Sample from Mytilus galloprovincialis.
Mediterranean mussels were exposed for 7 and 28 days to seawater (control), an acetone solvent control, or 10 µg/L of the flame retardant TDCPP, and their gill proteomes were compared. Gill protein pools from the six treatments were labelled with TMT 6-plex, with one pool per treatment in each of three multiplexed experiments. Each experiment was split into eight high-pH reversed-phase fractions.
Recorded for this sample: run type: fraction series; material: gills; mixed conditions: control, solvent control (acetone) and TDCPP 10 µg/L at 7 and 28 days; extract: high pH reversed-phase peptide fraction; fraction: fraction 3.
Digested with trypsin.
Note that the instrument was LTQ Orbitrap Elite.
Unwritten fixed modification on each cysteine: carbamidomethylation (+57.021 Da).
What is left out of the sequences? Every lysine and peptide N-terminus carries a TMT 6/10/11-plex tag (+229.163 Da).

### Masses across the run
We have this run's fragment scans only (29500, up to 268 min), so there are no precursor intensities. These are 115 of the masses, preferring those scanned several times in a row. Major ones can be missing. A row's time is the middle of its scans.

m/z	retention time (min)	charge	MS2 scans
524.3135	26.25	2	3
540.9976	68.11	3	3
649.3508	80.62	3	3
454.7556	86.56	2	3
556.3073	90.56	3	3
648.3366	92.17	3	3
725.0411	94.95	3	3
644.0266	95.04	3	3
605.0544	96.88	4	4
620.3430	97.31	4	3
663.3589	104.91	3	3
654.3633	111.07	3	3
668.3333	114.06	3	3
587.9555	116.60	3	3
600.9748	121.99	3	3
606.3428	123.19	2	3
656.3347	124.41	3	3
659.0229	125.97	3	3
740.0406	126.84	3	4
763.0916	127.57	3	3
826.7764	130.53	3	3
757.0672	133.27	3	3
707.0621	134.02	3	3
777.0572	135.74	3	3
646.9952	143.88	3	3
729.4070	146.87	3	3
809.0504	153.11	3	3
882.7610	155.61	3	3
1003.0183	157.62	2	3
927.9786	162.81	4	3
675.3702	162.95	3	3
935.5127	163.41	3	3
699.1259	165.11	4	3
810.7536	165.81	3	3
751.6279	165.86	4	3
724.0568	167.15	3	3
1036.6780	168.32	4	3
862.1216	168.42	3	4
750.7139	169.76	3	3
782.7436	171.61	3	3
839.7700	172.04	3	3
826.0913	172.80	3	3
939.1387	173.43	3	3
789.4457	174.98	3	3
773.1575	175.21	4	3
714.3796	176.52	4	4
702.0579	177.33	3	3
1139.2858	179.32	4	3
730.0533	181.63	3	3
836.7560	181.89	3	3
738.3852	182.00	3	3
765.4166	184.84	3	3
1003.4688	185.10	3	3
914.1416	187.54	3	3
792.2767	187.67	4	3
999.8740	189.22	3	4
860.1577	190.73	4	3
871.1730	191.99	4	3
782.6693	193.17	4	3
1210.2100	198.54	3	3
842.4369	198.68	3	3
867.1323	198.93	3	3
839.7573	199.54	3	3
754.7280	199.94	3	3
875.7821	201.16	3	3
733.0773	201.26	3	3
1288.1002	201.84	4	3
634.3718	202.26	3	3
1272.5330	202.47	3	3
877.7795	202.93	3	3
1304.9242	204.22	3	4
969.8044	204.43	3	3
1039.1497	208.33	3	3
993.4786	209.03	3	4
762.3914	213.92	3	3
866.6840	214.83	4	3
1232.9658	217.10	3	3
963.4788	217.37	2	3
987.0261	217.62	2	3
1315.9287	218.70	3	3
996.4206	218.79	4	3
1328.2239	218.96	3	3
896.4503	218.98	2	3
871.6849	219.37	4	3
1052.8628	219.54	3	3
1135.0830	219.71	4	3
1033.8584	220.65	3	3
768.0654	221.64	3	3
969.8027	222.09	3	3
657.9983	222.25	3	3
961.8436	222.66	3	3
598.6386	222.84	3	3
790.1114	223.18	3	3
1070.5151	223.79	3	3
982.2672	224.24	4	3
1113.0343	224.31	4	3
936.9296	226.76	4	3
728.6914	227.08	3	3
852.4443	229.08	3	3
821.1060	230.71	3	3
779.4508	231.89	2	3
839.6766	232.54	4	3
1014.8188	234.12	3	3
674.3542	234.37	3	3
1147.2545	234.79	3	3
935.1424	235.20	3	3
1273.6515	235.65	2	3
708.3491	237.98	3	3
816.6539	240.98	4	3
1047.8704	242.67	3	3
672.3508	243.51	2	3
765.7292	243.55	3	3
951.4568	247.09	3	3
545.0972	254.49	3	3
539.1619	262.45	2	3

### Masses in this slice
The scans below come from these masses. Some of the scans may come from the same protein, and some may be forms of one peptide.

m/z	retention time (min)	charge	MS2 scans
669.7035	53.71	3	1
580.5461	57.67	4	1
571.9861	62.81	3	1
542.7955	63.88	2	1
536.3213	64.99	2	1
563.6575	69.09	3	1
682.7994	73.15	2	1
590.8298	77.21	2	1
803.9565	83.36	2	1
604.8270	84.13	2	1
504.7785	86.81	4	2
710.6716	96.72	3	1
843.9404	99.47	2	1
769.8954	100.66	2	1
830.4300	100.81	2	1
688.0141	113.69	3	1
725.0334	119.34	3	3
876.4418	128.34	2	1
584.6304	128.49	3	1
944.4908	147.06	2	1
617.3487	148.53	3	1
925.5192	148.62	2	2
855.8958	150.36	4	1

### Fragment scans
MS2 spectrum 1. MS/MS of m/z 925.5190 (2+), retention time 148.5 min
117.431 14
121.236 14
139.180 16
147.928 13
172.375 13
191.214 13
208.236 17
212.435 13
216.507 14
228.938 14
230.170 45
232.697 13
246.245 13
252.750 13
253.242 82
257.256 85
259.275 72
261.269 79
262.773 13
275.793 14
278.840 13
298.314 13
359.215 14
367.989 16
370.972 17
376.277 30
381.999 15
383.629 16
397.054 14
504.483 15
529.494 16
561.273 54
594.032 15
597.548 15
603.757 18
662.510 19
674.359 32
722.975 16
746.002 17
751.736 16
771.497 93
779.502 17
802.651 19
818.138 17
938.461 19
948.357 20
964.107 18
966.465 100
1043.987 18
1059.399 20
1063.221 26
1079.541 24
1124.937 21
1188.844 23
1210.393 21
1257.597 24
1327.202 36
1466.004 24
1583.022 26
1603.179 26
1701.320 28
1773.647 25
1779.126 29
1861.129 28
Interpretation: ESDLYELPGQLK (99%)
Source protein: Collagen, type VI, alpha (MGAL_10B022863, A0A8B6H779)
Peak labels: 230.170 cleaved tag, 359.215 b(1)+, 376.277 y(1)+, 561.273 b(3)+, 674.359 b(4)+, 771.497 y(5)+, 966.465 b(6)+, 1079.541 b(7)+

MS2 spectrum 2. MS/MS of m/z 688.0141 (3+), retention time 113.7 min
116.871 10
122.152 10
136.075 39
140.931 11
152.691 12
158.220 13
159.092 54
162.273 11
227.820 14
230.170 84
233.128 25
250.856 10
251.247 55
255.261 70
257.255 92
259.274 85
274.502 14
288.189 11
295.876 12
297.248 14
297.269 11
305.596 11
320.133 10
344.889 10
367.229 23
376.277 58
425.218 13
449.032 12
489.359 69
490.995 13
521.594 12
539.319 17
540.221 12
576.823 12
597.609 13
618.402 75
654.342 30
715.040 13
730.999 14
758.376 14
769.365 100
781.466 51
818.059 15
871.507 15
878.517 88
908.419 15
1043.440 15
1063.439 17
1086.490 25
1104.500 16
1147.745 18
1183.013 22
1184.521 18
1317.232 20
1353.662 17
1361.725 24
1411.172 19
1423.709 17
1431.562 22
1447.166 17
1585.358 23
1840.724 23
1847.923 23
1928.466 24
Interpretation: HTADDWNDPYELK (99%)
Source protein: Collagen, type VI, alpha (MGAL_10B022863, A0A8B6H779)
Peak labels: 136.075 immonium Y, 159.092 immonium W, 230.170 cleaved tag, 367.229 b(1)+, 376.277 y(1)+, 489.359 y(2)+, 539.319 b(3)+, 618.402 y(3)+, 654.342 b(4)+, 769.365 b(5)+, 781.466 y(4)+, 878.517 y(5)+, 1184.521 b(8)+

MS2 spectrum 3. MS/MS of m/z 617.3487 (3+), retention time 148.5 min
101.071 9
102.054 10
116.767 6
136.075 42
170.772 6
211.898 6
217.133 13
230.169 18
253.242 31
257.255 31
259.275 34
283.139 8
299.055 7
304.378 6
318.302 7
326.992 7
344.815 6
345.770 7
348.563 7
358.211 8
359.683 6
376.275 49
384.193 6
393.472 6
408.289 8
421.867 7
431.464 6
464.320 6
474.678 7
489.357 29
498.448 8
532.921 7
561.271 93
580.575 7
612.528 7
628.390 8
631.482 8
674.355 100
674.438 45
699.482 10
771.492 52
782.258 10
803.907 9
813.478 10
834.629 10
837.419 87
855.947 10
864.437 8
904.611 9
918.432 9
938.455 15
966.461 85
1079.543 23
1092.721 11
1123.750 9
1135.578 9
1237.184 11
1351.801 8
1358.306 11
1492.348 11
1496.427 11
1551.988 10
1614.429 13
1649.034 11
The same neutral mass as scan 1, in a different charge state and at about the same time. Shared peaks include scan 1's b(3)+, b(4)+, b(6)+, b(7)+, y(1)+ and y(5)+.
Interpretation: ESDLYELPGQLK (99%)
Source protein: Collagen, type VI, alpha (MGAL_10B022863, A0A8B6H779)
Peak labels: 101.071 immonium Q, 102.054 immonium E, 136.075 immonium Y, 230.169 cleaved tag, 283.139 internal PGQ, 376.275 y(1)+, 489.357 y(2)+, 561.271 b(3)+, 674.355 b(4)+, 674.438 y(4)+, 771.492 y(5)+, 837.419 b(5)+, 966.461 b(6)+, 1079.543 b(7)+

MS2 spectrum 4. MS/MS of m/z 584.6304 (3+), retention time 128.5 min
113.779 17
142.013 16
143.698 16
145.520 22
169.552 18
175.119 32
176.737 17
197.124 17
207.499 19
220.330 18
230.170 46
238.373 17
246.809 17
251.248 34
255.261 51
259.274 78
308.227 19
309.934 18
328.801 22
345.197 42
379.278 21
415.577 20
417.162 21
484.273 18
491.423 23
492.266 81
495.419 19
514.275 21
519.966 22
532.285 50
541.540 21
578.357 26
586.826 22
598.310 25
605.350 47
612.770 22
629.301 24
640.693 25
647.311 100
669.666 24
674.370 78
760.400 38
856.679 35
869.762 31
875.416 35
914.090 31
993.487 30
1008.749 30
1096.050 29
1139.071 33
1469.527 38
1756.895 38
Interpretation: DFLSNADIDSGNVR (99%)
Source protein: Collagen, type VI, alpha (MGAL_10B022863, A0A8B6H779)
Peak labels: 175.119 y(1)+, 230.170 cleaved tag, 345.197 b(1)+, 492.266 b(2)+, 514.275 y(5)-H2O+, 532.285 y(5)+, 605.350 b(3)+, 629.301 y(6)-H2O+, 647.311 y(6)+, 674.370 b(4)-H2O+, 760.400 y(7)+, 875.416 y(8)+

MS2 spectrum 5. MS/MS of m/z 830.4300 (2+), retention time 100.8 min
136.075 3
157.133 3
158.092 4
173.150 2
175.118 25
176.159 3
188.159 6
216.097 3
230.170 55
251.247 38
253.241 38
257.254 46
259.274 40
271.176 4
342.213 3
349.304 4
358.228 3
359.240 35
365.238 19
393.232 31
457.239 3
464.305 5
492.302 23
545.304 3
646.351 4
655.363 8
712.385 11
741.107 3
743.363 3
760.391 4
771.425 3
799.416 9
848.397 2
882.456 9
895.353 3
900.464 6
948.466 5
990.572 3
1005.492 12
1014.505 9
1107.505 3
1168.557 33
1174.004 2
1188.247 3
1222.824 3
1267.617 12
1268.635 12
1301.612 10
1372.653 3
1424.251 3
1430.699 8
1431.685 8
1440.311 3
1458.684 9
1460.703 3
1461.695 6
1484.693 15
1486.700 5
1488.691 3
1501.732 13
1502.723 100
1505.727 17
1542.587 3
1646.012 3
Interpretation: YVYGSTNTADALR (99%)
Source protein: Collagen, type VI, alpha (MGAL_10B022863, A0A8B6H779)
Peak labels: 136.075 immonium Y, 158.092 y(1)-NH3+, 175.118 y(1)+, 230.170 cleaved tag, 271.176 y(2)-NH3+, 342.213 y(3)-NH3+, 359.240 y(3)+, 365.238 a(1)+, 393.232 b(1)+, 457.239 y(4)-NH3+, 464.305 a(2)+, 492.302 b(2)+, 545.304 y(5)+, 646.351 y(6)+, 655.363 b(3)+, 712.385 b(4)+, 743.363 y(7)-NH3+, 760.391 y(7)+, 771.425 a(5)+, 799.416 b(5)+, 882.456 b(6)-H2O+, 900.464 b(6)+, 948.466 y(9)+, 1005.492 y(10)+, 1014.505 b(7)+, 1168.557 y(11)+, 1267.617 y(12)+, 1301.612 b(10)+, 1372.653 b(11)+

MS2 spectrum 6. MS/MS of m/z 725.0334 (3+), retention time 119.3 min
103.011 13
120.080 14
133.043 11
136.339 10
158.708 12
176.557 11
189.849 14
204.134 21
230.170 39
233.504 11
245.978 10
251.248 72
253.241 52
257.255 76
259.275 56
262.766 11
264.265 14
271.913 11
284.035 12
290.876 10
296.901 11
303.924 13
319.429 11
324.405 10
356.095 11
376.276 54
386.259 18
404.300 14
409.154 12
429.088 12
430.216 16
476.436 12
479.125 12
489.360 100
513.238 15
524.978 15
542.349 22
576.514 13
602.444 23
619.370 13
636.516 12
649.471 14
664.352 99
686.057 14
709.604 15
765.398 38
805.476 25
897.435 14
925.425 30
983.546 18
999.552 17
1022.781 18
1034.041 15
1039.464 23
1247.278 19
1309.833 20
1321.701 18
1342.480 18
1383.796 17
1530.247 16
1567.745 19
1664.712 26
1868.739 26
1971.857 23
Interpretation: VGYDTCNSSDDQILK (99%)
Source protein: Vinculin (MGAL_10B058989, A0A8B6BJ49)
Peak labels: 133.043 immonium C(cam), 230.170 cleaved tag, 376.276 y(1)+, 386.259 b(2)+, 489.360 y(2)+, 602.444 y(3)+, 664.352 b(4)+, 765.398 b(5)+, 897.435 a(6)+, 925.425 b(6)+, 1039.464 b(7)+

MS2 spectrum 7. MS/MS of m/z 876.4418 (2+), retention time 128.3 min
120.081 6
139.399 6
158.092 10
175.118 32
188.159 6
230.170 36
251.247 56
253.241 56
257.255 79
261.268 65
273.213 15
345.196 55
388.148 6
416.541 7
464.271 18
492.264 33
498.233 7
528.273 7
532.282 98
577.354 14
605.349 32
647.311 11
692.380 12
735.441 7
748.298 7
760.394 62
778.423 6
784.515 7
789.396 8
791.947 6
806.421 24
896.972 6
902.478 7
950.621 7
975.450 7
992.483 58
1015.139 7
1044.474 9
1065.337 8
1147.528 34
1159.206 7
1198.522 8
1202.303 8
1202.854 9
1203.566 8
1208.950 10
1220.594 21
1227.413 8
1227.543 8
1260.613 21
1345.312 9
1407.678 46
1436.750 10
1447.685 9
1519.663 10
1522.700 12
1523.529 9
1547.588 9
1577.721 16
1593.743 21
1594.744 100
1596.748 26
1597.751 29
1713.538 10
Same neutral mass as scan 4, at another charge and at about the same time. Recurring here: scan 4's b(1)+, b(2)+, b(3)+, y(1)+, y(5)+, y(6)+ and y(7)+.
Interpretation: DFLSNADIDSGNVR (99%)
Source protein: Collagen, type VI, alpha (MGAL_10B022863, A0A8B6H779)
Peak labels: 120.081 immonium F, 158.092 y(1)-NH3+, 175.118 y(1)+, 230.170 cleaved tag, 345.196 b(1)+, 388.148 internal SNAD, 464.271 a(2)+, 492.264 b(2)+, 532.282 y(5)+, 577.354 a(3)+, 605.349 b(3)+, 647.311 y(6)+, 692.380 b(4)+, 760.394 y(7)+, 778.423 a(5)+, 789.396 b(5)-NH3+, 806.421 b(5)+, 975.450 b(7)-NH3+, 992.483 b(7)+, 1147.528 y(11)+, 1203.566 b(9)-NH3+, 1220.594 b(9)+, 1260.613 y(12)+, 1407.678 y(13)+

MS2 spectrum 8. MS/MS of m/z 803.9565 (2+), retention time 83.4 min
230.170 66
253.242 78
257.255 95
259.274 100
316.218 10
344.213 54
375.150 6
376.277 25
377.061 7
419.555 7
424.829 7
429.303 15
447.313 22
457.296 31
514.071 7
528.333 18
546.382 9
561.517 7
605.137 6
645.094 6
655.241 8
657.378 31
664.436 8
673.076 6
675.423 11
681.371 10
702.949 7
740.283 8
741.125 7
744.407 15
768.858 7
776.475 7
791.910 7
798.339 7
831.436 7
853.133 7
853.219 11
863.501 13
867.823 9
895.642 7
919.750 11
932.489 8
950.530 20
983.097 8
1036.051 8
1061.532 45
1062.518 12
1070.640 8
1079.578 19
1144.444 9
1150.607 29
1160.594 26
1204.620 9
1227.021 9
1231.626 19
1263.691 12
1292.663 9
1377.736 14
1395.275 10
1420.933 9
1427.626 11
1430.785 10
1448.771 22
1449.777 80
Interpretation: NIAESSTEVAK (99%)
Source protein: Vinculin (MGAL_10B058989, A0A8B6BJ49)
Peak labels: 230.170 cleaved tag, 316.218 a(1)+, 344.213 b(1)+, 375.150 internal AESS, 376.277 y(1)+, 429.303 a(2)+, 447.313 y(2)+, 457.296 b(2)+, 528.333 b(3)+, 546.382 y(3)+, 657.378 b(4)+, 675.423 y(4)+, 744.407 b(5)+, 776.475 y(5)+, 831.436 b(6)+, 863.501 y(6)+, 932.489 b(7)+, 950.530 y(7)+, 1061.532 b(8)+, 1079.578 y(8)+, 1150.607 y(9)+, 1160.594 b(9)+, 1231.626 b(10)+, 1263.691 y(10)+

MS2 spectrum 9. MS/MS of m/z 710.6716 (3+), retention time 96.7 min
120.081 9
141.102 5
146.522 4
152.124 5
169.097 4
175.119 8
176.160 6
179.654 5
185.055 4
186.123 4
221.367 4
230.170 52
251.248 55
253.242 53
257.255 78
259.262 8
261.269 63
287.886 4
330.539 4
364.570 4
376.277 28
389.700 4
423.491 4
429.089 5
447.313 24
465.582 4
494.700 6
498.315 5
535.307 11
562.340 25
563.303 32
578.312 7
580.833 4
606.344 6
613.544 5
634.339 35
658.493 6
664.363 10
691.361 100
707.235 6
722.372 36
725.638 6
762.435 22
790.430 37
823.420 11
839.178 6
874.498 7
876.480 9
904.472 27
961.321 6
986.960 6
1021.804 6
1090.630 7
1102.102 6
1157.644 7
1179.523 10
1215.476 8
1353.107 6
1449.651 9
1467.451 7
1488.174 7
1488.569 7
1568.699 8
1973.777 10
Interpretation: EGFAGVNCDQTCDAK (99%)
Source protein: Collagen, type VI, alpha (MGAL_10B022863, A0A8B6H779)
Peak labels: 120.081 immonium F, 230.170 cleaved tag, 376.277 y(1)+, 447.313 y(2)+, 535.307 a(3)+, 562.340 y(3)+, 563.303 b(3)+, 606.344 a(4)+, 634.339 b(4)+, 691.361 b(5)+, 722.372 y(4)+, 762.435 a(6)+, 790.430 b(6)+, 823.420 y(5)+, 876.480 a(7)+, 904.472 b(7)+, 1179.523 b(9)+

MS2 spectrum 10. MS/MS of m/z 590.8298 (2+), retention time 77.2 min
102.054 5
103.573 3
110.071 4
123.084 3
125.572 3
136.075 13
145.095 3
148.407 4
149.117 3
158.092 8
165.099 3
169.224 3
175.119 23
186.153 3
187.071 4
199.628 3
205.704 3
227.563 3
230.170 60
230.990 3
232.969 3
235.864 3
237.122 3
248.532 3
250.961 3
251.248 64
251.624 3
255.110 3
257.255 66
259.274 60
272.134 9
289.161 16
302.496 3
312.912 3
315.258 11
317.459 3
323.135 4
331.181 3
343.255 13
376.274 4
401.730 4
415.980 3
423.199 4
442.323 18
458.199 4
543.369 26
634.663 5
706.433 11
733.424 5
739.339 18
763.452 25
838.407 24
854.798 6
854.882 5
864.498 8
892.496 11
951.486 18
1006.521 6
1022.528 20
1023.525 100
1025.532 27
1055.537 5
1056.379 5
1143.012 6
Interpretation: LVTYGENR (99%)
Source protein: Propionyl-CoA carboxylase alpha chain, mitochondrial (MGAL_10B025747, A0A8B6EHM7)
Peak labels: 102.054 immonium E, 136.075 immonium Y, 158.092 y(1)-NH3+, 175.119 y(1)+, 230.170 cleaved tag, 272.134 y(2)-NH3+, 289.161 y(2)+, 315.258 a(1)+, 343.255 b(1)+, 442.323 b(2)+, 458.199 y(4)-NH3+, 543.369 b(3)+, 706.433 b(4)+, 739.339 y(6)+, 763.452 b(5)+, 838.407 y(7)+, 864.498 a(6)+, 892.496 b(6)+

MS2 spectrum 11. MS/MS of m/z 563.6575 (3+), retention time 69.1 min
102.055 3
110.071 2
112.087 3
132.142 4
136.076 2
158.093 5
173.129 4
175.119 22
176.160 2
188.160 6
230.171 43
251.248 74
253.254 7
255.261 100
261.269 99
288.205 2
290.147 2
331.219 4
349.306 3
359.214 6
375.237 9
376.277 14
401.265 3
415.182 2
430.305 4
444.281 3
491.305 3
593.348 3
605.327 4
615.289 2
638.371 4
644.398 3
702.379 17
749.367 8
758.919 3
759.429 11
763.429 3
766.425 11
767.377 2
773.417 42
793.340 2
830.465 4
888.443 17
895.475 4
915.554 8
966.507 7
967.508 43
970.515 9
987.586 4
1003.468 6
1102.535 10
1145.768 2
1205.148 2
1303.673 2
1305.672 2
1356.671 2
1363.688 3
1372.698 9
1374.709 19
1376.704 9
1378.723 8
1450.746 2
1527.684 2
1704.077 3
Interpretation: KVDDAPTESLR (99%)
Source protein: Exonuclease domain-containing protein (MGAL_10B035727, A0A8B6DAI3)
Peak labels: 102.055 immonium E, 112.087 immonium R-NH3, 158.093 y(1)-NH3+, 175.119 y(1)+, 230.171 cleaved tag, 288.205 y(2)+, 375.237 y(3)+, 401.265 b(3)++, 593.348 b(7)++, 605.327 y(5)+, 702.379 y(6)+, 773.417 y(7)+, 888.443 y(8)+, 987.586 b(5)+, 1003.468 y(9)+, 1102.535 y(10)+

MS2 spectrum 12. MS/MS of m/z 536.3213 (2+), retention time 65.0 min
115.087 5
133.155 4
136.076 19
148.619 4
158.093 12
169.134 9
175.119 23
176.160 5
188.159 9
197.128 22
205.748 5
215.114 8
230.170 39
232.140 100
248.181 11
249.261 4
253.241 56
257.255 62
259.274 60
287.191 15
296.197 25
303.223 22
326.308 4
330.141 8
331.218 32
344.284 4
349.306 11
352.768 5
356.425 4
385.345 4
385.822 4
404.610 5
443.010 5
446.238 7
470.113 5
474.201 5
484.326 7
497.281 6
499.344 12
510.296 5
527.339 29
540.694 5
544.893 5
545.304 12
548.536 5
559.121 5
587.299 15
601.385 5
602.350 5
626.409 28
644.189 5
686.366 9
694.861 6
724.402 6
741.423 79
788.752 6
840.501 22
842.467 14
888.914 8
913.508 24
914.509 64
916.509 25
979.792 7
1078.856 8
Interpretation: TPVVVDGR (98%)
Source protein: Collagen, type VI, alpha (MGAL_10B022863, A0A8B6H779)
Peak labels: 158.093 y(1)-NH3+, 175.119 y(1)+, 215.114 y(2)-NH3+, 230.170 cleaved tag, 232.140 y(2)+, 296.197 internal PVV, 303.223 a(1)+, 330.141 y(3)-NH3+, 331.218 b(1)+, 446.238 y(4)+, 499.344 a(3)+, 527.339 b(3)+, 545.304 y(5)+, 626.409 b(4)+, 724.402 y(7)-NH3+, 741.423 y(7)+, 840.501 b(6)+

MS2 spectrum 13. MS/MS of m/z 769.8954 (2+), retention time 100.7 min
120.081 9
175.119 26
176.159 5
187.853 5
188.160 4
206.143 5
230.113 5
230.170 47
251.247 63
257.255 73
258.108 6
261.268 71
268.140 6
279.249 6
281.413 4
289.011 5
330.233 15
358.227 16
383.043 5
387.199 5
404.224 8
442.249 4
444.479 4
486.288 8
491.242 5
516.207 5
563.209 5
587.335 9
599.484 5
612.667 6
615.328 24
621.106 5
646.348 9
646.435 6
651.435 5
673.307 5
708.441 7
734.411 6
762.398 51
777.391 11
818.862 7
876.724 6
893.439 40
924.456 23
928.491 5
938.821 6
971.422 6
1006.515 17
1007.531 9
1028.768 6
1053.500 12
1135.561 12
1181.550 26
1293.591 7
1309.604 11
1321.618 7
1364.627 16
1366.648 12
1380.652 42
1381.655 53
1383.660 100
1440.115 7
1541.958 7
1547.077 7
Interpretation: QQEFMLETQR (99%)
Source protein: Plasminogen receptor (KT) (MGAL_10B078552, A0A8B6H5B8)
Peak labels: 120.081 immonium F, 175.119 y(1)+, 230.170 cleaved tag, 330.233 a(1)+, 358.227 b(1)+, 387.199 y(3)-NH3+, 404.224 y(3)+, 486.288 b(2)+, 587.335 a(3)+, 615.328 b(3)+, 646.348 y(5)+, 762.398 b(4)+, 777.391 y(6)+, 893.439 b(5)+, 924.456 y(7)+, 1006.515 b(6)+, 1053.500 y(8)+, 1135.561 b(7)+, 1181.550 y(9)+

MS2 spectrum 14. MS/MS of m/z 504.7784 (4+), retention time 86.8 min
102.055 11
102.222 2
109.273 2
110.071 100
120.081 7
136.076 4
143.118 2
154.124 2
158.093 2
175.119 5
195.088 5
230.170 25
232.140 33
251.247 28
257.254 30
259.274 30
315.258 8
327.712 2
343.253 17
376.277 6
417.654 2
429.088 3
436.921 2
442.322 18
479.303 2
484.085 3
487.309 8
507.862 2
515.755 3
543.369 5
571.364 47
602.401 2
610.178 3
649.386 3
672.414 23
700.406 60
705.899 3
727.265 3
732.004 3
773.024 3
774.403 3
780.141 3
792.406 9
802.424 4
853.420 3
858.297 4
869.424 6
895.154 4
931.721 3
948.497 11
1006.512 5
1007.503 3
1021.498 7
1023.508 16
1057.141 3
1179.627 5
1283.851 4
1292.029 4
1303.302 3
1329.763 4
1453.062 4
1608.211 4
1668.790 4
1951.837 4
Interpretation: IVEEHGVGFDKDGR (99%)
Source protein: Thioredoxin domain-containing protein (MGAL_10B068796, A0A8B6HM16)
Peak labels: 102.055 immonium E, 110.071 immonium H, 120.081 immonium F, 158.093 y(1)-NH3+, 175.119 y(1)+, 195.088 internal HG, 230.170 cleaved tag, 232.140 y(2)+, 315.258 a(1)+, 343.253 b(1)+, 442.322 b(2)+, 543.369 a(3)+, 571.364 b(3)+, 672.414 a(4)+, 700.406 b(4)+, 802.424 y(5)-NH3+, 1006.512 y(7)-NH3+, 1179.627 y(9)+

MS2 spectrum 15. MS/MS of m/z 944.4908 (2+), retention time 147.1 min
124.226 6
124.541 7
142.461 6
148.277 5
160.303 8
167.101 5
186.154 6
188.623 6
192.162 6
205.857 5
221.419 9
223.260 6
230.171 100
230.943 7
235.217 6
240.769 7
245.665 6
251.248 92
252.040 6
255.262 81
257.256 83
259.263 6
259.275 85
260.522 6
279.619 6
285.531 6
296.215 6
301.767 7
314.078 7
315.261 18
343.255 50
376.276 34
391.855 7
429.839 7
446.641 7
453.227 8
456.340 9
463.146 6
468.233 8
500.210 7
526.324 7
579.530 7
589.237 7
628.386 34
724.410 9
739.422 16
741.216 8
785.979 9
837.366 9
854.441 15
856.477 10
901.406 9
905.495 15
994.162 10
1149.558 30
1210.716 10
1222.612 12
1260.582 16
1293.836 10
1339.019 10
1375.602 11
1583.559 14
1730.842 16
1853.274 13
Interpretation: LIGDYNEDTFDK (99%)
Source protein: aspartate transaminase (MGAL_10B042773, A0A8B6GLQ5)
Peak labels: 230.171 cleaved tag, 315.261 a(1)+, 343.255 b(1)+, 376.276 y(1)+, 456.340 b(2)+, 628.386 b(4)+, 739.422 y(4)+, 854.441 y(5)+, 905.495 b(6)+, 1149.558 b(8)+, 1260.582 y(8)+, 1375.602 y(9)+

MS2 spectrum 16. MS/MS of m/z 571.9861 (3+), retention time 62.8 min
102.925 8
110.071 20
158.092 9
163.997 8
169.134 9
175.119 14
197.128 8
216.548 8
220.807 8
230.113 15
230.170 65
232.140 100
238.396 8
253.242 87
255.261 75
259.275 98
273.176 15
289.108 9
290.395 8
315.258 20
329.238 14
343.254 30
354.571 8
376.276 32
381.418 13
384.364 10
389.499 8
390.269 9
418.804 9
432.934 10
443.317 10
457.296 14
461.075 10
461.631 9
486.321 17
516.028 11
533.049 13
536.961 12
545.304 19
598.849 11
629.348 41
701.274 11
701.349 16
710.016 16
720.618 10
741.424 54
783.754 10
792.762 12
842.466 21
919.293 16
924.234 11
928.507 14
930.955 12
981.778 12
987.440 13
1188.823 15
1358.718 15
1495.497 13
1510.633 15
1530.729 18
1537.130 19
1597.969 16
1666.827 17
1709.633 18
Against scan 12, this peptide measures about 642.31 Da heavier. Shared peaks include scan 12's y(1)+, y(2)+, y(5)+ and y(7)+.
Interpretation: VQGDSRTPVVVDGR (99%)
Source protein: Collagen, type VI, alpha (MGAL_10B022863, A0A8B6H779)
Peak labels: 158.092 y(1)-NH3+, 175.119 y(1)+, 230.170 cleaved tag, 232.140 y(2)+, 329.238 b(1)+, 457.296 b(2)+, 486.321 a(3)+, 545.304 y(5)+, 629.348 b(4)+, 741.424 y(7)+, 842.466 y(8)+

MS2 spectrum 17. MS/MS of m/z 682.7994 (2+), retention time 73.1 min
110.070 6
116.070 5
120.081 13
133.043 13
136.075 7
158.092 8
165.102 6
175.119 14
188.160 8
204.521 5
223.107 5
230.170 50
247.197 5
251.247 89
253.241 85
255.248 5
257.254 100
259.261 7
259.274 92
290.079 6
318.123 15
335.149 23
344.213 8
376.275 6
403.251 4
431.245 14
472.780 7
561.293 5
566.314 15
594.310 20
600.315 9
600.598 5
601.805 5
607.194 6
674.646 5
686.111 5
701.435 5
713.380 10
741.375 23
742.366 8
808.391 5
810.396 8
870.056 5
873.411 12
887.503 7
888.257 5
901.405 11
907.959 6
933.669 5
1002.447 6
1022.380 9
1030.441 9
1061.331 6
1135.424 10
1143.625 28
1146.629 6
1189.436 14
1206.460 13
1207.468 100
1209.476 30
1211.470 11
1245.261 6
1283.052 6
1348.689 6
Interpretation: NSYFCECR (99%)
Source protein: Collagen, type VI, alpha (MGAL_10B022863, A0A8B6H779)
Peak labels: 120.081 immonium F, 133.043 immonium C(cam), 136.075 immonium Y, 158.092 y(1)-NH3+, 175.119 y(1)+, 230.170 cleaved tag, 318.123 y(2)-NH3+, 335.149 y(2)+, 344.213 b(1)+, 403.251 a(2)+, 431.245 b(2)+, 566.314 a(3)+, 594.310 b(3)+, 607.194 y(4)-NH3+, 713.380 a(4)+, 741.375 b(4)+, 873.411 a(5)+, 901.405 b(5)+, 1002.447 a(6)+, 1030.441 b(6)+

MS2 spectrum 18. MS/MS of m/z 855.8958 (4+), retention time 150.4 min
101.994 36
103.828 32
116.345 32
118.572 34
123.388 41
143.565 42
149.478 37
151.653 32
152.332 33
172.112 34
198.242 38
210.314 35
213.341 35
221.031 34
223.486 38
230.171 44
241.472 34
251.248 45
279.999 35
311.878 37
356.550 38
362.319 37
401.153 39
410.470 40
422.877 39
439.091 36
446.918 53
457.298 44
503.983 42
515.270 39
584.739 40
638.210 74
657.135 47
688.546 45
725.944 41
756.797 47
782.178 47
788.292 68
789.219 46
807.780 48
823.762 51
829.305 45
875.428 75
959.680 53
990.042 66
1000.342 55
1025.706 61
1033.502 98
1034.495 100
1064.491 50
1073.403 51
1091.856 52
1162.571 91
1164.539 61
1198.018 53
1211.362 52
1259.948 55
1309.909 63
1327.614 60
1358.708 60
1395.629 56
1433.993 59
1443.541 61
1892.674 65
Interpretation: NLDTSDTGMYQCFADNPVGTGQSQQTSLR (90%)
Source protein: Collagen, type VI, alpha (MGAL_10B022863, A0A8B6H779)
Peak labels: 230.171 cleaved tag, 457.298 b(2)+, 875.428 b(6)+, 1033.502 b(8)+, 1162.571 y(11)+, 1164.539 b(9)+, 1327.614 b(10)+, 1358.708 y(13)+

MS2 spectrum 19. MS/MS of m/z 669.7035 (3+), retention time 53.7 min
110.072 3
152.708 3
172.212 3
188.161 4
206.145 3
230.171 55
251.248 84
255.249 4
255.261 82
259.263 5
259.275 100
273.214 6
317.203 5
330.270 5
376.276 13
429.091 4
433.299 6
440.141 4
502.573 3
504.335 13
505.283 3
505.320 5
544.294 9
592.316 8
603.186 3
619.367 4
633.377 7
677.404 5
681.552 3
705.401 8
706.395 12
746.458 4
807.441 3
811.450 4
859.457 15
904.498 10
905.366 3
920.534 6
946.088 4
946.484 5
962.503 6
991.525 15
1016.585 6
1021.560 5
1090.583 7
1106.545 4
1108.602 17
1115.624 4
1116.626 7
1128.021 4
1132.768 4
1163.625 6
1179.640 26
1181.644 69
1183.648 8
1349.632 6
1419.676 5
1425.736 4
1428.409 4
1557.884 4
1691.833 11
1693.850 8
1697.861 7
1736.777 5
Interpretation: AQDKDSPTSDAGK (99%)
Source protein: cellulase (MGAL_10B058072, A0A8B6CAT4)
Peak labels: 230.171 cleaved tag, 273.214 a(1)+, 376.276 y(1)+, 433.299 y(2)+, 504.335 y(3)+, 544.294 b(3)+, 592.316 b(7)-NH3++, 619.367 y(4)+, 706.395 y(5)+, 807.441 y(6)+, 904.498 y(7)+, 991.525 y(8)+, 1016.585 b(5)+, 1106.545 y(9)+, 1183.648 b(7)-NH3+

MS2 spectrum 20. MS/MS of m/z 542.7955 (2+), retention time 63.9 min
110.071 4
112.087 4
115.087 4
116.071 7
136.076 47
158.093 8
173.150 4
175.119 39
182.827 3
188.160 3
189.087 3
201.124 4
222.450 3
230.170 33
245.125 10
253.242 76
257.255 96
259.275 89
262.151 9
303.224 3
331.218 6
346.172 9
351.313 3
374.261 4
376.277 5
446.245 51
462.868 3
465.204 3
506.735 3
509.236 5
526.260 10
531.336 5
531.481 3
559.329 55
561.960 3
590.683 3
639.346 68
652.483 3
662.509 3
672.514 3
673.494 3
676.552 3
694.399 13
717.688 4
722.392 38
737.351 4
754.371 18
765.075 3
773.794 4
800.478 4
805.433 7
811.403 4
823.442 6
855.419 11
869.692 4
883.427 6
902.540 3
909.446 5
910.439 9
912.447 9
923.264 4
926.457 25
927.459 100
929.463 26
Interpretation: TDLYTSR (99%)
Source protein: Collagen, type VI, alpha (MGAL_10B022863, A0A8B6H779)
Peak labels: 112.087 immonium R-NH3, 136.076 immonium Y, 158.093 y(1)-NH3+, 175.119 y(1)+, 230.170 cleaved tag, 245.125 y(2)-NH3+, 262.151 y(2)+, 303.224 a(1)+, 331.218 b(1)+, 346.172 y(3)-NH3+, 446.245 b(2)+, 509.236 y(4)-NH3+, 526.260 y(4)+, 531.336 a(3)+, 559.329 b(3)+, 639.346 y(5)+, 694.399 a(4)+, 722.392 b(4)+, 737.351 y(6)-NH3+, 754.371 y(6)+, 805.433 b(5)-H2O+, 823.442 b(5)+

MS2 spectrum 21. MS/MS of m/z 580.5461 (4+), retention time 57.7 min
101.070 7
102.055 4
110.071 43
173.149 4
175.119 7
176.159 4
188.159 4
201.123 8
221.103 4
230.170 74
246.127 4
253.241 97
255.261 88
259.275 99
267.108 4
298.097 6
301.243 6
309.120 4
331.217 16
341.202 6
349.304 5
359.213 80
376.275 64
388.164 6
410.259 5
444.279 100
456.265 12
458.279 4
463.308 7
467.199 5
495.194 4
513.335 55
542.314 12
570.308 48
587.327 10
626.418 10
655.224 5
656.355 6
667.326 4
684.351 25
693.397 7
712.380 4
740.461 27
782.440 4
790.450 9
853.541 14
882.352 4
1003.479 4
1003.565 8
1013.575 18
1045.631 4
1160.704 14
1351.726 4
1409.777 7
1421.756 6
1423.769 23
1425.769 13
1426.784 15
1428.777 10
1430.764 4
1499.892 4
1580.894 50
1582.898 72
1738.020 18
Interpretation: EPNNQGGNEHCINIHK (99%)
Source protein: C-type lectin domain-containing protein (MGAL_10B027282, A0A8B6EW47)
Peak labels: 101.070 immonium Q, 102.055 immonium E, 110.071 immonium H, 230.170 cleaved tag, 331.217 a(1)+, 359.213 b(1)+, 376.275 y(1)+, 388.164 internal CIN, 456.265 b(2)+, 513.335 y(2)+, 542.314 a(3)+, 570.308 b(3)+, 626.418 y(3)+, 656.355 a(4)+, 667.326 b(4)-NH3+, 684.351 b(4)+, 740.461 y(4)+, 853.541 y(5)+, 1013.575 y(6)+

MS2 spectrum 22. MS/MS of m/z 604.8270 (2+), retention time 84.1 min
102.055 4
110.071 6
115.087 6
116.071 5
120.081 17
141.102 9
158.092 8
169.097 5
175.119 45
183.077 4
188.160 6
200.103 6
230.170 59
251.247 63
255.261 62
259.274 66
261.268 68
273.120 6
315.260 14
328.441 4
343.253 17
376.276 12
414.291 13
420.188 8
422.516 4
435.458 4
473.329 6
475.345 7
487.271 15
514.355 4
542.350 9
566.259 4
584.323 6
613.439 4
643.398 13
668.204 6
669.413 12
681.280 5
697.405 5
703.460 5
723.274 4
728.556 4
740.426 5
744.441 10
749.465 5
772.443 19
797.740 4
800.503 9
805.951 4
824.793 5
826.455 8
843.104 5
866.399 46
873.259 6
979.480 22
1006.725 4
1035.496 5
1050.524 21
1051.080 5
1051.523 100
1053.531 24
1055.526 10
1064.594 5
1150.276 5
Interpretation: IAQTEFDR (99%)
Source protein: Endophilin-B (MGAL_10B062503, A0A8B6EMN7)
Peak labels: 102.055 immonium E, 120.081 immonium F, 158.092 y(1)-NH3+, 175.119 y(1)+, 230.170 cleaved tag, 273.120 y(2)-NH3+, 315.260 a(1)+, 343.253 b(1)+, 414.291 b(2)+, 420.188 y(3)-NH3+, 514.355 a(3)+, 542.350 b(3)+, 566.259 y(4)+, 643.398 b(4)+, 744.441 a(5)+, 772.443 b(5)+, 866.399 y(7)+

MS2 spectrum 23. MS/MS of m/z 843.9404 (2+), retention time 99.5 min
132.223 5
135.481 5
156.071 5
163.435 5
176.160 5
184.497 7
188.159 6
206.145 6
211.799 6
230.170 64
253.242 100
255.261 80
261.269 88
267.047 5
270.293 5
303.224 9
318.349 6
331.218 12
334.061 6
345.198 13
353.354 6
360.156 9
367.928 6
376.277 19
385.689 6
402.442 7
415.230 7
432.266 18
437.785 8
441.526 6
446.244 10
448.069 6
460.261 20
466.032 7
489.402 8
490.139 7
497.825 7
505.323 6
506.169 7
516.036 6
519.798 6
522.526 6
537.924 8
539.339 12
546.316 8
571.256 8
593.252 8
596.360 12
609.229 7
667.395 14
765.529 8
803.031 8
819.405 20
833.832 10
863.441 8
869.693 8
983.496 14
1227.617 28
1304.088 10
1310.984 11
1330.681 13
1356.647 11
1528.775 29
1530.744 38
Interpretation: TEPFDNSQYK (99%)
Source protein: NADH dehydrogenase [ubiquinone] flavoprotein 3, mitochondrial (MGAL_10B008343, A0A8B6FFH0)
Peak labels: 230.170 cleaved tag, 303.224 a(1)+, 331.218 b(1)+, 376.277 y(1)+, 432.266 a(2)+, 460.261 b(2)+, 539.339 y(2)+, 667.395 y(3)+, 819.405 b(5)+, 983.496 y(6)+, 1227.617 y(8)+, 1356.647 y(9)+

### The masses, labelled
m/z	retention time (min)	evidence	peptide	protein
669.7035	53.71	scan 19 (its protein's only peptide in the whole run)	AQDKDSPTSDAGK	cellulase (A0A8B6CAT4) (rests on one peptide)
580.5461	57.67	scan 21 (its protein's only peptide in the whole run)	EPNNQGGNEHCINIHK	C-type lectin domain-containing protein (A0A8B6EW47) (rests on one peptide)
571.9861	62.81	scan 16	VQGDSRTPVVVDGR	Collagen, type VI, alpha (A0A8B6H779)
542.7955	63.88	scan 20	TDLYTSR	Collagen, type VI, alpha (A0A8B6H779)
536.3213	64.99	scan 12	TPVVVDGR	Collagen, type VI, alpha (A0A8B6H779)
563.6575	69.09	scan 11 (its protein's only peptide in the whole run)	KVDDAPTESLR	Exonuclease domain-containing protein (A0A8B6DAI3) (rests on one peptide)
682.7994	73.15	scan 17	NSYFCECR	Collagen, type VI, alpha (A0A8B6H779)
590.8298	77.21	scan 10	LVTYGENR	Propionyl-CoA carboxylase alpha chain, mitochondrial (A0A8B6EHM7)
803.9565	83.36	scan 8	NIAESSTEVAK	Vinculin (A0A8B6BJ49)
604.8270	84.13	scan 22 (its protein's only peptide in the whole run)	IAQTEFDR	Endophilin-B (A0A8B6EMN7) (rests on one peptide)
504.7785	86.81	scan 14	IVEEHGVGFDKDGR	Thioredoxin domain-containing protein (A0A8B6HM16)
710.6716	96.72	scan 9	EGFAGVNCDQTCDAK	Collagen, type VI, alpha (A0A8B6H779)
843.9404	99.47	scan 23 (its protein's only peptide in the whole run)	TEPFDNSQYK	NADH dehydrogenase [ubiquinone] flavoprotein 3, mitochondrial (A0A8B6FFH0) (rests on one peptide)
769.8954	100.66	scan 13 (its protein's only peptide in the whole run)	QQEFMLETQR	Plasminogen receptor (KT) (A0A8B6H5B8) (rests on one peptide)
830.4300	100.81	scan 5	YVYGSTNTADALR	Collagen, type VI, alpha (A0A8B6H779)
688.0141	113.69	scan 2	HTADDWNDPYELK	Collagen, type VI, alpha (A0A8B6H779)
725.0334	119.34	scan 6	VGYDTCNSSDDQILK	Vinculin (A0A8B6BJ49)
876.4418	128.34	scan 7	DFLSNADIDSGNVR	Collagen, type VI, alpha (A0A8B6H779)
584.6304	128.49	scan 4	DFLSNADIDSGNVR	Collagen, type VI, alpha (A0A8B6H779)
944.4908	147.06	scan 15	LIGDYNEDTFDK	aspartate transaminase (A0A8B6GLQ5)
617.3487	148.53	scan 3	ESDLYELPGQLK	Collagen, type VI, alpha (A0A8B6H779)
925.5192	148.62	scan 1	ESDLYELPGQLK	Collagen, type VI, alpha (A0A8B6H779)
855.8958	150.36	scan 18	NLDTSDTGMYQCFADNPVGTGQSQQTSLR	Collagen, type VI, alpha (A0A8B6H779)

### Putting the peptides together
- Scans 1, 2, 3, 4, 5, 7, 9, 12, 16, 17, 18 and 20: 10 peptides of Collagen, type VI, alpha (MGAL_10B022863, A0A8B6H779). These scans cover residues 191-203, 2163-2169, 2925-2938, 3054-3082, 4232-4245, 4864-4875, 5434-5446 and 6013-6035 of its 6443 residues.
- Scans 6 and 8: 2 peptides of Vinculin (MGAL_10B058989, A0A8B6BJ49). These scans cover residues 56-70 and 845-855 of its 972 residues.